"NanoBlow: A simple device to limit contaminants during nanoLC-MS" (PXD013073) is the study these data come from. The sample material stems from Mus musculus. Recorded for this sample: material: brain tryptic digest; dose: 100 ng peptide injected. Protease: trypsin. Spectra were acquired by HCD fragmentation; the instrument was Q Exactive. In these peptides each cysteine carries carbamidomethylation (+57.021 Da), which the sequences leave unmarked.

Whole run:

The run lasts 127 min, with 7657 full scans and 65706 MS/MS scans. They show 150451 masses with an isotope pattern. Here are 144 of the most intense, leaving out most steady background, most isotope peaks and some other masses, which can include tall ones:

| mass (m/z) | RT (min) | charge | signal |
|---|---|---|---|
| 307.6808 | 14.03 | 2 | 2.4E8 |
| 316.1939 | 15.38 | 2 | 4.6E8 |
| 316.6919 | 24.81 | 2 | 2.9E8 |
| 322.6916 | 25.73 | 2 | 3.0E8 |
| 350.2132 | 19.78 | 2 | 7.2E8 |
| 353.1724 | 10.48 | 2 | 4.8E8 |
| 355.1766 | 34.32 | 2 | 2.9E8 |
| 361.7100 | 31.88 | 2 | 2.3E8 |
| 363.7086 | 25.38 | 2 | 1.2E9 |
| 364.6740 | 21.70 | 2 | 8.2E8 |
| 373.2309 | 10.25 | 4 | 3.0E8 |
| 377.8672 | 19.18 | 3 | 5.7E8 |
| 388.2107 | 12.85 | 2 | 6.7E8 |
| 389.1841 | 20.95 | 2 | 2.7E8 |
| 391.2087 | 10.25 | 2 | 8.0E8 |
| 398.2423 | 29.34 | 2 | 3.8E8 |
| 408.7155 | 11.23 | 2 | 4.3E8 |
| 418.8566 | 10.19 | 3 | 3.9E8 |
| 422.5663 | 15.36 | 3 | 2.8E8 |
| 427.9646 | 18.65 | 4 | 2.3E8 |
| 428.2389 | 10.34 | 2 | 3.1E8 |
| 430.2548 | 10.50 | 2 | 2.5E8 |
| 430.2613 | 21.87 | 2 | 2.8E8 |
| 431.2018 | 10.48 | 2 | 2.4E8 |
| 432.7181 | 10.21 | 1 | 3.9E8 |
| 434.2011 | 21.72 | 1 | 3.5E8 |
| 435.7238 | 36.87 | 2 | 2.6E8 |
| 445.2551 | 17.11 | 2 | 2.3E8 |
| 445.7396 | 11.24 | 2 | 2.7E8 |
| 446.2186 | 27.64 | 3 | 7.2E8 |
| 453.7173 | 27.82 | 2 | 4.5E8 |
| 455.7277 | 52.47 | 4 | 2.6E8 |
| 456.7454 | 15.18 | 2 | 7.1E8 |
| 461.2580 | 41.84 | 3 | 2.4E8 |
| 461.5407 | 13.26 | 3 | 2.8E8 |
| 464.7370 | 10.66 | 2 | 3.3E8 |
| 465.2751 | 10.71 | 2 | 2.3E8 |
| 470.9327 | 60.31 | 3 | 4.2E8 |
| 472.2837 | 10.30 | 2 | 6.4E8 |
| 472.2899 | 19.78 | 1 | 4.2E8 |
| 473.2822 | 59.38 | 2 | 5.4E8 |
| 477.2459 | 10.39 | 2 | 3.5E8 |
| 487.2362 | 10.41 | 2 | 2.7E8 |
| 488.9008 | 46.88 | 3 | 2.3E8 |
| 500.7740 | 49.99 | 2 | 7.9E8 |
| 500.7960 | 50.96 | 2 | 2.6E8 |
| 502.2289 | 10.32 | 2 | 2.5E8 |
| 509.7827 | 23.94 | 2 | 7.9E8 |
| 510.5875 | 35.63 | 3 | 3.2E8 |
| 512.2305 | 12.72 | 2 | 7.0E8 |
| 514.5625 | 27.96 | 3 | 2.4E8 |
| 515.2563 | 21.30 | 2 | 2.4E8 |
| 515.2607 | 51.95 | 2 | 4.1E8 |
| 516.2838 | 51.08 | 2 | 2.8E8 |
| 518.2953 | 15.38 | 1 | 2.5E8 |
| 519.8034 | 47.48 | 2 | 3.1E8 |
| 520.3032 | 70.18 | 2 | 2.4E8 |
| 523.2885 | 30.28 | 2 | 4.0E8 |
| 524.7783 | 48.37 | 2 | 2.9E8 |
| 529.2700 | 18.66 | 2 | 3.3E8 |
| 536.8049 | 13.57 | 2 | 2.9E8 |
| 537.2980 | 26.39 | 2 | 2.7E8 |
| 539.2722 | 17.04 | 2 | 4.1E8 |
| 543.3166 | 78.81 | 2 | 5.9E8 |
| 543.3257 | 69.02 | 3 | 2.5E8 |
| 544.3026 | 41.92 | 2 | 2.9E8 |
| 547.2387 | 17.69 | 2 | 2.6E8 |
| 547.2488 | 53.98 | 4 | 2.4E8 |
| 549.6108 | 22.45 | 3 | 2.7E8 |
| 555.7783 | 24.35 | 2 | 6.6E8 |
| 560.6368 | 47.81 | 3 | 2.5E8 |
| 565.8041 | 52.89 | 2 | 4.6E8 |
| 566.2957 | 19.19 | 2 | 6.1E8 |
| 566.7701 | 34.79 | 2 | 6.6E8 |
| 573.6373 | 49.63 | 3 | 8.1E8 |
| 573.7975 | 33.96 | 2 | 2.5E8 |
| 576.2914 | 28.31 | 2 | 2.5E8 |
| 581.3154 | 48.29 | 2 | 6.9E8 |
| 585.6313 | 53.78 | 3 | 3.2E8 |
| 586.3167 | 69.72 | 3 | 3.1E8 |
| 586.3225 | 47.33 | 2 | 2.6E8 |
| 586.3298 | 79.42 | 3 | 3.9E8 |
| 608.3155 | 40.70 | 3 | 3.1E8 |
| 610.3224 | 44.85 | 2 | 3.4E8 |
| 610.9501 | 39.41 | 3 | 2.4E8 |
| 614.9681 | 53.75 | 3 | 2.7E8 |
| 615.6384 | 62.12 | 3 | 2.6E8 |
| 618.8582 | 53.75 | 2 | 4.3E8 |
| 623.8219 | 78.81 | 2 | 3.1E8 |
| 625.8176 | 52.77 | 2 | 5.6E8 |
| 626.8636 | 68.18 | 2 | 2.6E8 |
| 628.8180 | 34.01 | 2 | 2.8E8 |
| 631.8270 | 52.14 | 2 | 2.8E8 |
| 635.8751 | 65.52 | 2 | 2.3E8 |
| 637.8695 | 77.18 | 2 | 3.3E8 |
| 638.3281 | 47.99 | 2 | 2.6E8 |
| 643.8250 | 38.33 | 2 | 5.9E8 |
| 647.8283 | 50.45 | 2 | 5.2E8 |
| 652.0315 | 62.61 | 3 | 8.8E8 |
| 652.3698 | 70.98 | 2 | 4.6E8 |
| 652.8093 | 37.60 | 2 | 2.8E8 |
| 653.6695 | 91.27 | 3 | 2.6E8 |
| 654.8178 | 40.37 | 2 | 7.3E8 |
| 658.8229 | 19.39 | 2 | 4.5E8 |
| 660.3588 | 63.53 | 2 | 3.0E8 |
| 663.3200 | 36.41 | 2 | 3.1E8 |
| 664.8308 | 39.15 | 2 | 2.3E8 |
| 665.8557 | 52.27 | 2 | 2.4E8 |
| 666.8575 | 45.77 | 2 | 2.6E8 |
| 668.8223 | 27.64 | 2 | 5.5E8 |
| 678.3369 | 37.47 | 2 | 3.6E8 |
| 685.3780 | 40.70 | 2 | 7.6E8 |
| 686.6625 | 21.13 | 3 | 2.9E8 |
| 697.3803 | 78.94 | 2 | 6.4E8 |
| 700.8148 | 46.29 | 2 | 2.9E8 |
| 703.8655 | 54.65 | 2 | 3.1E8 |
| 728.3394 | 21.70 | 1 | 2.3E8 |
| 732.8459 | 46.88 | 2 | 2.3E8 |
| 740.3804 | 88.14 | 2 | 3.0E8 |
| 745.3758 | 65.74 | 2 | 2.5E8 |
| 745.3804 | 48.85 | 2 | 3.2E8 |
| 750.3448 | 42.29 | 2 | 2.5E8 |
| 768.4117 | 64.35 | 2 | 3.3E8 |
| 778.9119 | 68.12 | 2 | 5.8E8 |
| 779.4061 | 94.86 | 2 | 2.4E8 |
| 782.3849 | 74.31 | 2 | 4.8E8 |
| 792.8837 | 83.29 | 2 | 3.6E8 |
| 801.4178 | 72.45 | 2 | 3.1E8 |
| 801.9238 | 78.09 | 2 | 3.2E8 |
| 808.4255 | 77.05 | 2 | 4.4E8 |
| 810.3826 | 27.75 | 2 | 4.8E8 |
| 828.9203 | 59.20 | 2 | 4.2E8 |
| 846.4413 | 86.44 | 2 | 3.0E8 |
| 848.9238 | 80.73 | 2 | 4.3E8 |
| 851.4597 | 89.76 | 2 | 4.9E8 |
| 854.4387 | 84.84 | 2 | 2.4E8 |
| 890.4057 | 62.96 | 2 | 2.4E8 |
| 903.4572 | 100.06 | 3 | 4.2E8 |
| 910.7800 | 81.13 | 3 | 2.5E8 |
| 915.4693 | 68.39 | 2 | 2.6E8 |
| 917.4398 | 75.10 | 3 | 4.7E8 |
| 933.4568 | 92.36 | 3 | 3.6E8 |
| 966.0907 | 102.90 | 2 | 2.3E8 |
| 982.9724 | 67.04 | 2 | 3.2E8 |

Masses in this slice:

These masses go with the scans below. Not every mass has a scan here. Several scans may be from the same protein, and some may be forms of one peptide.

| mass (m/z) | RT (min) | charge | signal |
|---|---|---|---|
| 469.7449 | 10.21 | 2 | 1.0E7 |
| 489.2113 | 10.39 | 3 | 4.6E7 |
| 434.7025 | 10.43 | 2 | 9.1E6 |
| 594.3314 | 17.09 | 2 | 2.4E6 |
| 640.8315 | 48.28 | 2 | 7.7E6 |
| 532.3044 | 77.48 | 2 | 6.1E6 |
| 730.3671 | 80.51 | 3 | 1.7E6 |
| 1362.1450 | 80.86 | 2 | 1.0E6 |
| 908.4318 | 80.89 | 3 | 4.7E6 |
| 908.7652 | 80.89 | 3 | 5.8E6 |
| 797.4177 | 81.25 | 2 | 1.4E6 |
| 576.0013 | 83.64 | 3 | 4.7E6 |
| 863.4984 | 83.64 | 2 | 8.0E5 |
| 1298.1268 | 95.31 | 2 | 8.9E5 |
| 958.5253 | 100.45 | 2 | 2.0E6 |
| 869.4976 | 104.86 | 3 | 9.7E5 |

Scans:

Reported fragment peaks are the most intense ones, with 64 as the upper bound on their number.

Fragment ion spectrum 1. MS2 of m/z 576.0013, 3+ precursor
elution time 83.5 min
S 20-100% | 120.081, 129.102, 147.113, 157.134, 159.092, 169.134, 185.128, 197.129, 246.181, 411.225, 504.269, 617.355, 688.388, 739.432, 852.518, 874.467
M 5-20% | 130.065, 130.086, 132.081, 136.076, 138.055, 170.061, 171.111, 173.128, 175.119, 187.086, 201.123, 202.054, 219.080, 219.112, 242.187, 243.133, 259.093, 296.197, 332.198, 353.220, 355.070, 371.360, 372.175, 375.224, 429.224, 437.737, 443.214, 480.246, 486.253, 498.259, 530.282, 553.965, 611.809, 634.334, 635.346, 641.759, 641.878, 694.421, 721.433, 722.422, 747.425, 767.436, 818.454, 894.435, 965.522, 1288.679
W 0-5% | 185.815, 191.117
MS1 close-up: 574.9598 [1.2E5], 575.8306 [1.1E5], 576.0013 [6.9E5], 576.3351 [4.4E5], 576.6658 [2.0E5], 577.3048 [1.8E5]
Peaks accounted for: 129.102 = y1-H2O | 130.086 = y1-NH3 | 147.113 = y1 | 157.134 = AL-CO internal | 159.092 = imm. W | 169.134 = PV-CO internal | 173.128 = SL-CO internal | 185.128 = AL internal | 197.129 = PV internal | 201.123 = SL internal | 242.187 = b2 | 243.133 = LE internal | 246.181 = y2 | 259.093 = EE internal | 296.197 = PVV internal | 372.175 = LEE internal | 375.224 = y3 | 411.225 = PVVD internal | 429.224 = y7-NH3^2+ | 437.737 = y7^2+ | 443.214 = ALEE internal | 486.253 = y4-H2O | 498.259 = PVVDS internal | 504.269 = y4 | 617.355 = y5 | 688.388 = y6 | 739.432 = b7 | 852.518 = b8 | 874.467 = y7 | 1288.679 = y11
Shortlist:
1) IKPVVDSLWALEEVK (99%)
Source protein: Synaptic vesicle membrane protein VAT-1 homolog-like (Vat1l, Q80TB8)

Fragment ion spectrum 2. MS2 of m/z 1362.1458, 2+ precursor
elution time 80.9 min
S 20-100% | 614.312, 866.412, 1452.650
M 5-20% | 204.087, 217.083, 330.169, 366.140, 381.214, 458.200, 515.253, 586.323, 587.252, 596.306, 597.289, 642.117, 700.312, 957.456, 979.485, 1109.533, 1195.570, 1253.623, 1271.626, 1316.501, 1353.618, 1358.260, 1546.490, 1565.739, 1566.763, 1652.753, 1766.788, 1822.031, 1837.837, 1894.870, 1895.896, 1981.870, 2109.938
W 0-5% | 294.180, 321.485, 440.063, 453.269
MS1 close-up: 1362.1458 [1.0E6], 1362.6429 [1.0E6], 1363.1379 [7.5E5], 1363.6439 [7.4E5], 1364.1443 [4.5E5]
Peaks accounted for: 217.083 = b2 | 294.180 = y2 | 330.169 = b3 | 381.214 = y3 | 515.253 = b5 | 586.323 = a6 | 587.252 = PCSEL internal | 596.306 = b6-H2O | 597.289 = b6-NH3 | 614.312 = b6 | 866.412 = y7 | 957.456 = b10 | 979.485 = y8 | 1195.570 = y10 | 1253.623 = b13-H2O | 1271.626 = b13 | 1353.618 = precursor-NH3^2+ | 1452.650 = y12 | 1565.739 = y13 | 1652.753 = y14 | 1766.788 = y15 | 1837.837 = y16 | 1894.870 = y17 | 1981.870 = y18 | 2109.938 = y19
Shortlist:
1) SEIANVQSGANSLPCSELPCDLSFK (99%)
Source protein: Reticulon-4 (Rtn4, Q99P72)

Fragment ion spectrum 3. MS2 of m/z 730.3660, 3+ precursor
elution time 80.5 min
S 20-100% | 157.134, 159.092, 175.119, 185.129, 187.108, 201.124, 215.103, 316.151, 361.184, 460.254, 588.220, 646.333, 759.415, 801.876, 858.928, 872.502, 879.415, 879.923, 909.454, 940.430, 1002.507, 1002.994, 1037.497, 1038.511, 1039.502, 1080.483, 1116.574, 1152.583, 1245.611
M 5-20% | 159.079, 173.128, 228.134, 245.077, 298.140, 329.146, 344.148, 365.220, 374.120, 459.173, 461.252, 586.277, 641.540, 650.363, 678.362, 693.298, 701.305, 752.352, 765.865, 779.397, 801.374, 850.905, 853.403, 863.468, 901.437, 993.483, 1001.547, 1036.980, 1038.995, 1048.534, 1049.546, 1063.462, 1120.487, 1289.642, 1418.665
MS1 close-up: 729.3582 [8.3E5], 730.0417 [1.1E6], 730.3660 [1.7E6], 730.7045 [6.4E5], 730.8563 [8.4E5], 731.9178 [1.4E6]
Peaks accounted for: 157.134 = a2 | 159.092 = imm. W | 175.119 = y1 | 185.129 = b2 | 752.352 = y6 | 853.403 = y7 | 858.928 = y15^2+ | 909.454 = y16^2+ | 940.430 = y8 | 993.483 = y17-H2O^2+ | 1039.502 = y9 | 1152.583 = y10 | 1289.642 = y11
Shortlist:
1) LAWTGIQEHLVSTGFNQMR picked at isotope +1 (70%)
Source protein: Coronin-7 (Coro7, Q9D2V7), if the peptide is right

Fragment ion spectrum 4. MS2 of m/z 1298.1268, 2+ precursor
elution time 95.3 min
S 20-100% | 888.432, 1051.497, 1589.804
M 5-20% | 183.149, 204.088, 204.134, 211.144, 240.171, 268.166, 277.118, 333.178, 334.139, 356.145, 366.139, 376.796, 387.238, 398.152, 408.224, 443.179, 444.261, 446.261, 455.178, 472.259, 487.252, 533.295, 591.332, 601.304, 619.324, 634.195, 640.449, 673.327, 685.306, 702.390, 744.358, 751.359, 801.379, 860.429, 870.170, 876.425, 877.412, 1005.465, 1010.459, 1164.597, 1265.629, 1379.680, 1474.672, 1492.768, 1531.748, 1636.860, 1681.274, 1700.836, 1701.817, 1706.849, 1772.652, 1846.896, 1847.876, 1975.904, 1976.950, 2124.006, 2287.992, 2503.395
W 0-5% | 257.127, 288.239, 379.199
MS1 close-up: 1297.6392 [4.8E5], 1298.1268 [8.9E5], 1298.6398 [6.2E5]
Peaks accounted for: 183.149 = PI-CO internal | 204.134 = y2 | 211.144 = PI internal | 268.166 = GPI internal | 277.118 = FE internal | 333.178 = y3 | 356.145 = PEE internal | 443.179 = PEES internal | 444.261 = a5 | 446.261 = y4 | 472.259 = b5 | 533.295 = y5 | 591.332 = a6 | 601.304 = b6-H2O | 619.324 = b6 | 685.306 = PEESLE internal | 744.358 = PIFEEQ internal | 877.412 = b8 | 888.432 = y8 | 1005.465 = b9 | 1051.497 = y9 | 1164.597 = y10 | 1265.629 = y11 | 1379.680 = y12 | 1492.768 = y13 | 1589.804 = y14 | 1700.836 = y15-NH3 | 1706.849 = b15 | 1846.896 = y16
Shortlist:
1) GFGPIFEEQPINTIYPEESLEGK picked at isotope +1 (75%)
2) GFGPIFEEQ[Deamidated]PINTIYPEESLEGK (15%)
The extra dalton could be deamidation or an isotope peak.
Source protein: Contactin-1 (Cntn1, P12960)

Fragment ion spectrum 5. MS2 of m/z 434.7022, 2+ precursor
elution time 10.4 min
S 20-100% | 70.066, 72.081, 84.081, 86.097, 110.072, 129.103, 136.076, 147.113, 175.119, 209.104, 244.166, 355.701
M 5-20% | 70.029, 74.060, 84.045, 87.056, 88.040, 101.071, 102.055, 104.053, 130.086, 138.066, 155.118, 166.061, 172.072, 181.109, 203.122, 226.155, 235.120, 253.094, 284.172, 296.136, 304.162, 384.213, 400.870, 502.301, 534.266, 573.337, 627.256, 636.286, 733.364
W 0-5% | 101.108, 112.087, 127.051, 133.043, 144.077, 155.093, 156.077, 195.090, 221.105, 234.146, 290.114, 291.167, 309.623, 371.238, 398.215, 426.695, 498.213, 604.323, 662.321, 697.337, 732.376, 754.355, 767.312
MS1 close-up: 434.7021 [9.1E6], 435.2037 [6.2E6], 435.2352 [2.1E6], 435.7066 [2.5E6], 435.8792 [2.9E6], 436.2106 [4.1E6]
Peaks accounted for: 84.081 = imm. K-NH3 | 87.056 = a1 | 101.108 = imm. K | 110.072 = imm. H | 129.103 = y1-H2O | 130.086 = y1-NH3 | 136.076 = imm. Y | 144.077 = a2 | 147.113 = y1 | 172.072 = b2 | 284.172 = y2 | 534.266 = y4 | 697.337 = y5 | 754.355 = y6
Shortlist:
1) NGYSYHK (99%)
Source protein: Contactin-1 (Cntn1, P12960)

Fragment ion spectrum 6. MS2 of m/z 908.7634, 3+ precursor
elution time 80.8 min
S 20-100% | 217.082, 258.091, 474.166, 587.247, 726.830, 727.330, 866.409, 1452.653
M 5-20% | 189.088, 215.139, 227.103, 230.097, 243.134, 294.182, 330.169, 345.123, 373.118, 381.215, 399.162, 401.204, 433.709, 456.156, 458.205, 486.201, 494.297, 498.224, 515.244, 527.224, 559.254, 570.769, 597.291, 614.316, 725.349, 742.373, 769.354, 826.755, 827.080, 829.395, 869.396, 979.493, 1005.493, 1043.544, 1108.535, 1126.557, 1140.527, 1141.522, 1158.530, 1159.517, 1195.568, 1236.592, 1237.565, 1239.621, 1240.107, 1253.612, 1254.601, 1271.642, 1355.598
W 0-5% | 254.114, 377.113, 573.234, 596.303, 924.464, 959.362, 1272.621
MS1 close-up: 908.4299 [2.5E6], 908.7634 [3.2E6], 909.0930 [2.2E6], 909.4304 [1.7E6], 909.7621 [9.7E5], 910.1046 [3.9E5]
Peaks accounted for: 189.088 = a2 | 215.139 = EI-CO internal | 217.082 = b2 | 230.097 = PC-CO internal | 243.134 = EI internal | 258.091 = PC internal | 294.182 = y2 | 330.169 = b3 | 345.123 = PCS internal | 373.118 = PCD internal | 377.113 = CSE internal | 381.215 = y3 | 401.204 = b4 | 433.709 = y7^2+ | 458.205 = SLPC internal | 474.166 = PCSE internal | 486.201 = LPCD internal | 494.297 = y4 | 498.224 = b5-NH3 | 515.244 = b5 | 573.234 = PCDLS internal | 587.247 = PCSEL internal | 596.303 = b6-H2O | 597.291 = b6-NH3 | 614.316 = b6 | 725.349 = b7-NH3 | 726.830 = y12^2+ | 727.330 = y12^2+ 13C | 742.373 = b7 | 769.354 = y6 | 866.409 = y7 | 869.396 = b9-NH3 | 979.493 = y8 | 1108.535 = y9 | 1140.527 = b12-H2O | 1141.522 = b12-NH3 | 1158.530 = b12 | 1195.568 = y10 | 1253.612 = b13-H2O | 1254.601 = b13-NH3 | 1355.598 = y11 | 1452.653 = y12
Shortlist:
1) SEIANVQSGANSLPCSELPCDLSFK picked at isotope +1 (90%)
Source protein: Reticulon-4 (Rtn4, Q99P72)

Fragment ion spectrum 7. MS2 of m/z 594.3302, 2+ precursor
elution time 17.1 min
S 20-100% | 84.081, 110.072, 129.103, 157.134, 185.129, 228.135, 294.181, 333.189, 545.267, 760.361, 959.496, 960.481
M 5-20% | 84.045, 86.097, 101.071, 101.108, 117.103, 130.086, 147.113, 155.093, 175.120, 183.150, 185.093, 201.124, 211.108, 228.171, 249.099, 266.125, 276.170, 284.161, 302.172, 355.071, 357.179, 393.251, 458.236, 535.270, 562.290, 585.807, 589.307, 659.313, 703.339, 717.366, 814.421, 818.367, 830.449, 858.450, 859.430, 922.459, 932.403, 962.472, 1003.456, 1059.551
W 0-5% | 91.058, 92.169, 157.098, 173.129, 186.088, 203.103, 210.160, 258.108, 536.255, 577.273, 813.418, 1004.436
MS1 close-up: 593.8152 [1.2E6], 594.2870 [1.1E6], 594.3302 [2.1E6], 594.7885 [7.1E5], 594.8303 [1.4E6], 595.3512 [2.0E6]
Peaks accounted for: 84.081 = imm. K-NH3 | 101.108 = a1 | 175.120 = y1 | 210.160 = b2-H2O | 228.171 = b2 | 284.161 = TVT-H2O internal | 302.172 = TVT internal | 333.189 = y3 | 545.267 = y5 | 585.807 = precursor-NH3^2+ | 659.313 = y6 | 760.361 = y7 | 859.430 = y8 | 960.481 = y9 | 1059.551 = y10
Shortlist:
1) KVTVTNPDTGR (99%)
Source protein: Contactin-1 (Cntn1, P12960)

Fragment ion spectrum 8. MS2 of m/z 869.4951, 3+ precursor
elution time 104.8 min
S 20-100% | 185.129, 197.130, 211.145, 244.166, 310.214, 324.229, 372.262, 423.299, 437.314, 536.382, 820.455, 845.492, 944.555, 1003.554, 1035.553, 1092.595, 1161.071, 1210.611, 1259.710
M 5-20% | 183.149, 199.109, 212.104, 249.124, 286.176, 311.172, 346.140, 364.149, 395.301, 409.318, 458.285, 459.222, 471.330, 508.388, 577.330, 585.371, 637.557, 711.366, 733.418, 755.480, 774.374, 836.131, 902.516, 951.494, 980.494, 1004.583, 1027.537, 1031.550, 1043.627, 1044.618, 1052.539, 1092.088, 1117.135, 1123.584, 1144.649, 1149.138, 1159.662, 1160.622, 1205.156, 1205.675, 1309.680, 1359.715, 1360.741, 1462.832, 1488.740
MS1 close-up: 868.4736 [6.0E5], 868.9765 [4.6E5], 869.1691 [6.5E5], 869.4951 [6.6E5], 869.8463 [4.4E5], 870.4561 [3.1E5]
Peaks accounted for: 197.130 = b2 | 244.166 = y2 | 310.214 = b3 | 311.172 = PNV internal | 324.229 = PLL internal | 372.262 = y3 | 395.301 = a4 | 423.299 = b4 | 437.314 = PLLL internal | 471.330 = y4 | 508.388 = a5 | 536.382 = b5 | 755.480 = y7 | 902.516 = y8 | 1003.554 = y19-CH4SO^2+ | 1031.550 = y9 | 1035.553 = y19^2+ | 1092.088 = y20^2+ | 1092.595 = y20^2+ 13C | 1144.649 = y10 | 1359.715 = y12
Shortlist:
1) VPLLLPNVSALESQIEM[Oxidation]GNIVKPK picked at isotope +1 (70%)
2) VPLLLPN[Deamidated]VSALESQIEM[Oxidation]GNIVKPK (10%)
The extra dalton could be deamidation or an isotope peak.
Source protein: Reticulon-4 (Rtn4, Q99P72), if the peptide is right

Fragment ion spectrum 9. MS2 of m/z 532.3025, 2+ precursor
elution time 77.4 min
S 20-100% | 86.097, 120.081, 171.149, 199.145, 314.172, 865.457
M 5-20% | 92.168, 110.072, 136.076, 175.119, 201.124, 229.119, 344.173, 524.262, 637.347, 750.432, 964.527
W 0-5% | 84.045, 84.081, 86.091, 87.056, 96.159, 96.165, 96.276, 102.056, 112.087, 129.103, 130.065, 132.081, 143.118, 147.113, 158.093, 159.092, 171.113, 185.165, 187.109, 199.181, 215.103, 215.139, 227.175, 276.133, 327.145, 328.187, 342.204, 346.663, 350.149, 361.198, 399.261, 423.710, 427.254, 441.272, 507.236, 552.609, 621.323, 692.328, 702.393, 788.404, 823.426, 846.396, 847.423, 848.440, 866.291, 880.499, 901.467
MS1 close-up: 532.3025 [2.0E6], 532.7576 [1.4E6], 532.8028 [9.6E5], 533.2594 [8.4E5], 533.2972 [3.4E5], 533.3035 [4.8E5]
Peaks accounted for: 86.097 = imm. L/I | 112.087 = imm. R-NH3 | 136.076 = imm. Y | 158.093 = y1-NH3 | 159.092 = imm. W | 171.149 = a2 | 175.119 = y1 | 187.109 = VD-CO internal | 199.145 = b2 | 199.181 = LL-CO internal | 201.124 = DL-CO internal | 215.103 = VD internal | 227.175 = LL internal | 229.119 = DL internal | 314.172 = b3 | 328.187 = VDL internal | 342.204 = DLL internal | 344.173 = y2-NH3 | 350.149 = YW internal | 361.198 = y2 | 399.261 = a4 | 427.254 = b4 | 441.272 = VDLL internal | 507.236 = y3-NH3 | 524.262 = y3 | 637.347 = y4 | 750.432 = y5 | 865.457 = y6 | 964.527 = y7
Shortlist:
1) VVDLLYWR (99%)
Source protein: Reticulon-4 (Rtn4, Q99P72)

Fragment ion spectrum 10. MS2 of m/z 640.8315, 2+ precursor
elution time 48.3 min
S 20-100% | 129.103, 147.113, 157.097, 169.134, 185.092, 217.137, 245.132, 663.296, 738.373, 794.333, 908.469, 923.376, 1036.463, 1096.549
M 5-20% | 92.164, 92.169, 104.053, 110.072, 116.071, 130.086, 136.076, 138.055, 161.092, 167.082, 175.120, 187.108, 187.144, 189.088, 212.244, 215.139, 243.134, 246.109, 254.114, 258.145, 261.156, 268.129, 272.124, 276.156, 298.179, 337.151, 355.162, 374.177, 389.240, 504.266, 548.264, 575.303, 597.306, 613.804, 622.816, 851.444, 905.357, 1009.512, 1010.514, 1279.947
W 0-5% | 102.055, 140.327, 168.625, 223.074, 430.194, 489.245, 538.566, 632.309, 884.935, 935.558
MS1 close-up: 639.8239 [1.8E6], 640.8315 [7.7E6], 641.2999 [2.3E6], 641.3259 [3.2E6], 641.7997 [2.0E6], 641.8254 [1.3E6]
Peaks accounted for: 102.055 = imm. E | 129.103 = y1-H2O | 130.086 = y1-NH3 | 136.076 = imm. Y | 147.113 = y1 | 157.097 = a2 | 167.082 = b2-H2O | 185.092 = b2 | 246.109 = STG internal | 254.114 = b3-H2O | 258.145 = y2-H2O | 272.124 = b3 | 276.156 = y2 | 355.162 = b4-H2O | 389.240 = y3 | 430.194 = b5 | 504.266 = y4 | 575.303 = y5 | 597.306 = y11^2+ | 632.309 = precursor-NH3^2+ | 738.373 = y6 | 851.444 = y7 | 908.469 = y8 | 1009.512 = y9 | 1010.514 = y9 13C | 1096.549 = y10
Shortlist:
1) SPSTGLYAN[Deamidated]LEK (99%)
Source protein: NAD-dependent protein deacetylase sirtuin-2 (Sirt2, Q8VDQ8)

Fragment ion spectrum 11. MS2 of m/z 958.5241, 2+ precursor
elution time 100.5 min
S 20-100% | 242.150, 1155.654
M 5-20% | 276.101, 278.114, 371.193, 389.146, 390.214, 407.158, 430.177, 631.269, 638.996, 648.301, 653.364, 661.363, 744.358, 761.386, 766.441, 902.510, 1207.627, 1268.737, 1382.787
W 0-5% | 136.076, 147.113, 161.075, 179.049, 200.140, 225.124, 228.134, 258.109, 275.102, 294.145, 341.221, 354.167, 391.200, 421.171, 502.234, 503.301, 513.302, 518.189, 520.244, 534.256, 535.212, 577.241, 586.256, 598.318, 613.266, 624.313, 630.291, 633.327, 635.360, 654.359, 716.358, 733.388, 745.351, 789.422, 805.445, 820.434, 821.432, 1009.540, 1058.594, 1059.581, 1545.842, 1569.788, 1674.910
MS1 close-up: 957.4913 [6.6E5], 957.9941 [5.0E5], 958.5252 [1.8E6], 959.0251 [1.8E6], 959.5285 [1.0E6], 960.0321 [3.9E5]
Peaks accounted for: 136.076 = imm. Y | 147.113 = y1 | 200.140 = NI-CO internal | 225.124 = b2-NH3 | 228.134 = NI internal | 242.150 = b2 | 258.109 = QE internal | 278.114 = YN internal | 341.221 = VIQ internal | 354.167 = b3-NH3 | 371.193 = b3 | 389.146 = EYN-H2O internal | 390.214 = y3 | 391.200 = YNI internal | 407.158 = EYN internal | 421.171 = QEY internal | 503.301 = y4 | 520.244 = EYNI internal | 534.256 = b4 | 535.212 = QEYN internal | 630.291 = b5-H2O | 631.269 = b5-NH3 | 648.301 = b5 | 661.363 = y6 | 733.388 = a6 | 744.358 = b6-NH3 | 761.386 = b6 | 789.422 = y7 | 902.510 = y8 | 1058.594 = y10 | 1155.654 = y11 | 1268.737 = y12 | 1382.787 = y13 | 1545.842 = y14
Shortlist:
1) LQEYNIPGVIQSAIGWK (99%)
Source protein: Phosphatidate cytidylyltransferase 2 (Cds2, Q99L43)

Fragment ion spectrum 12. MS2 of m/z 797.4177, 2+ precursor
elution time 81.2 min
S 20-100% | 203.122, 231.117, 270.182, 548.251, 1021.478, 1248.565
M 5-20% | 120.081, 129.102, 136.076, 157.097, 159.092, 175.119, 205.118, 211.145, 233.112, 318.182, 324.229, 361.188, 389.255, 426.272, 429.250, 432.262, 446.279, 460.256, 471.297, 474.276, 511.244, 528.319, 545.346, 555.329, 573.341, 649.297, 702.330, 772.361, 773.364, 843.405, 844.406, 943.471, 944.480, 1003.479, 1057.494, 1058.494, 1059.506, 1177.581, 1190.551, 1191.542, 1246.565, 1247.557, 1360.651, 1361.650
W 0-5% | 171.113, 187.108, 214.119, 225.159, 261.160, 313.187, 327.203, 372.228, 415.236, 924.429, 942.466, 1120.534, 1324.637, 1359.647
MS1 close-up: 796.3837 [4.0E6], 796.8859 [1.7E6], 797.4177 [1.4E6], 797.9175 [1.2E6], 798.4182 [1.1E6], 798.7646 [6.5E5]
Peaks accounted for: 120.081 = imm. F | 129.102 = a2 | 157.097 = b2 | 261.160 = LF internal | 270.182 = b3 | 318.182 = LFG internal | 446.279 = a5 | 474.276 = b5 | 511.244 = y10^2+ | 545.346 = a6 | 548.251 = y5 | 555.329 = b6-H2O | 573.341 = b6 | 649.297 = y6 | 924.429 = y9 | 1003.479 = y10-H2O | 1021.478 = y10 | 1177.581 = y12 | 1324.637 = y13
Shortlist:
1) GVLFGVPGAFTPGCSK (99%)
Source protein: Peroxiredoxin-5, mitochondrial (Prdx5, P99029)

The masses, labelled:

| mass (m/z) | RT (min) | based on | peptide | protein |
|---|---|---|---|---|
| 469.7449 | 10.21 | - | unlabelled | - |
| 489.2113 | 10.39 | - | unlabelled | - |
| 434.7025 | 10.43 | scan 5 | NGYSYHK | Cntn1 |
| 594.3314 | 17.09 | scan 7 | KVTVTNPDTGR | Cntn1 |
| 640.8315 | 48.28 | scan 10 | SPSTGLYAN[Deamidated]LEK | Sirt2 |
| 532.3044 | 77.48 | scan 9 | VVDLLYWR | Rtn4 |
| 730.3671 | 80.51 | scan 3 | LAWTGIQEHLVSTGFNQMR picked at isotope +1 (uncertain) | Coro7, if the peptide is right |
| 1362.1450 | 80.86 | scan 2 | SEIANVQSGANSLPCSELPCDLSFK | Rtn4 |
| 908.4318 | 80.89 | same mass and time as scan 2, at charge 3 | SEIANVQSGANSLPCSELPCDLSFK | Rtn4 |
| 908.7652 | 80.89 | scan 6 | SEIANVQSGANSLPCSELPCDLSFK picked at isotope +1 | Rtn4 |
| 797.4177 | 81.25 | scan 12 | GVLFGVPGAFTPGCSK | Prdx5 |
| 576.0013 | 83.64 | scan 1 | IKPVVDSLWALEEVK | Vat1l |
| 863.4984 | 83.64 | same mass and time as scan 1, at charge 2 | IKPVVDSLWALEEVK | Vat1l |
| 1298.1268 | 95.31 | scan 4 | GFGPIFEEQPINTIYPEESLEGK picked at isotope +1 (uncertain) | Cntn1 |
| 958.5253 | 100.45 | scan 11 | LQEYNIPGVIQSAIGWK | Cds2 |
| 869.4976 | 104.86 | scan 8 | VPLLLPNVSALESQIEM[Oxidation]GNIVKPK picked at isotope +1 (uncertain) | Rtn4, if the peptide is right |

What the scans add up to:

- Scans 2, 6 and 9: 2 peptides of Reticulon-4 (Rtn4, Q99P72). These scans cover residues 870-894 and 975-982 of its 1162 residues. Scan 8 may belong here too.
- Scans 4, 5 and 7: 3 peptides of Contactin-1 (Cntn1, P12960). These scans cover residues 38-60, 367-373 and 758-768 of its 1020 residues.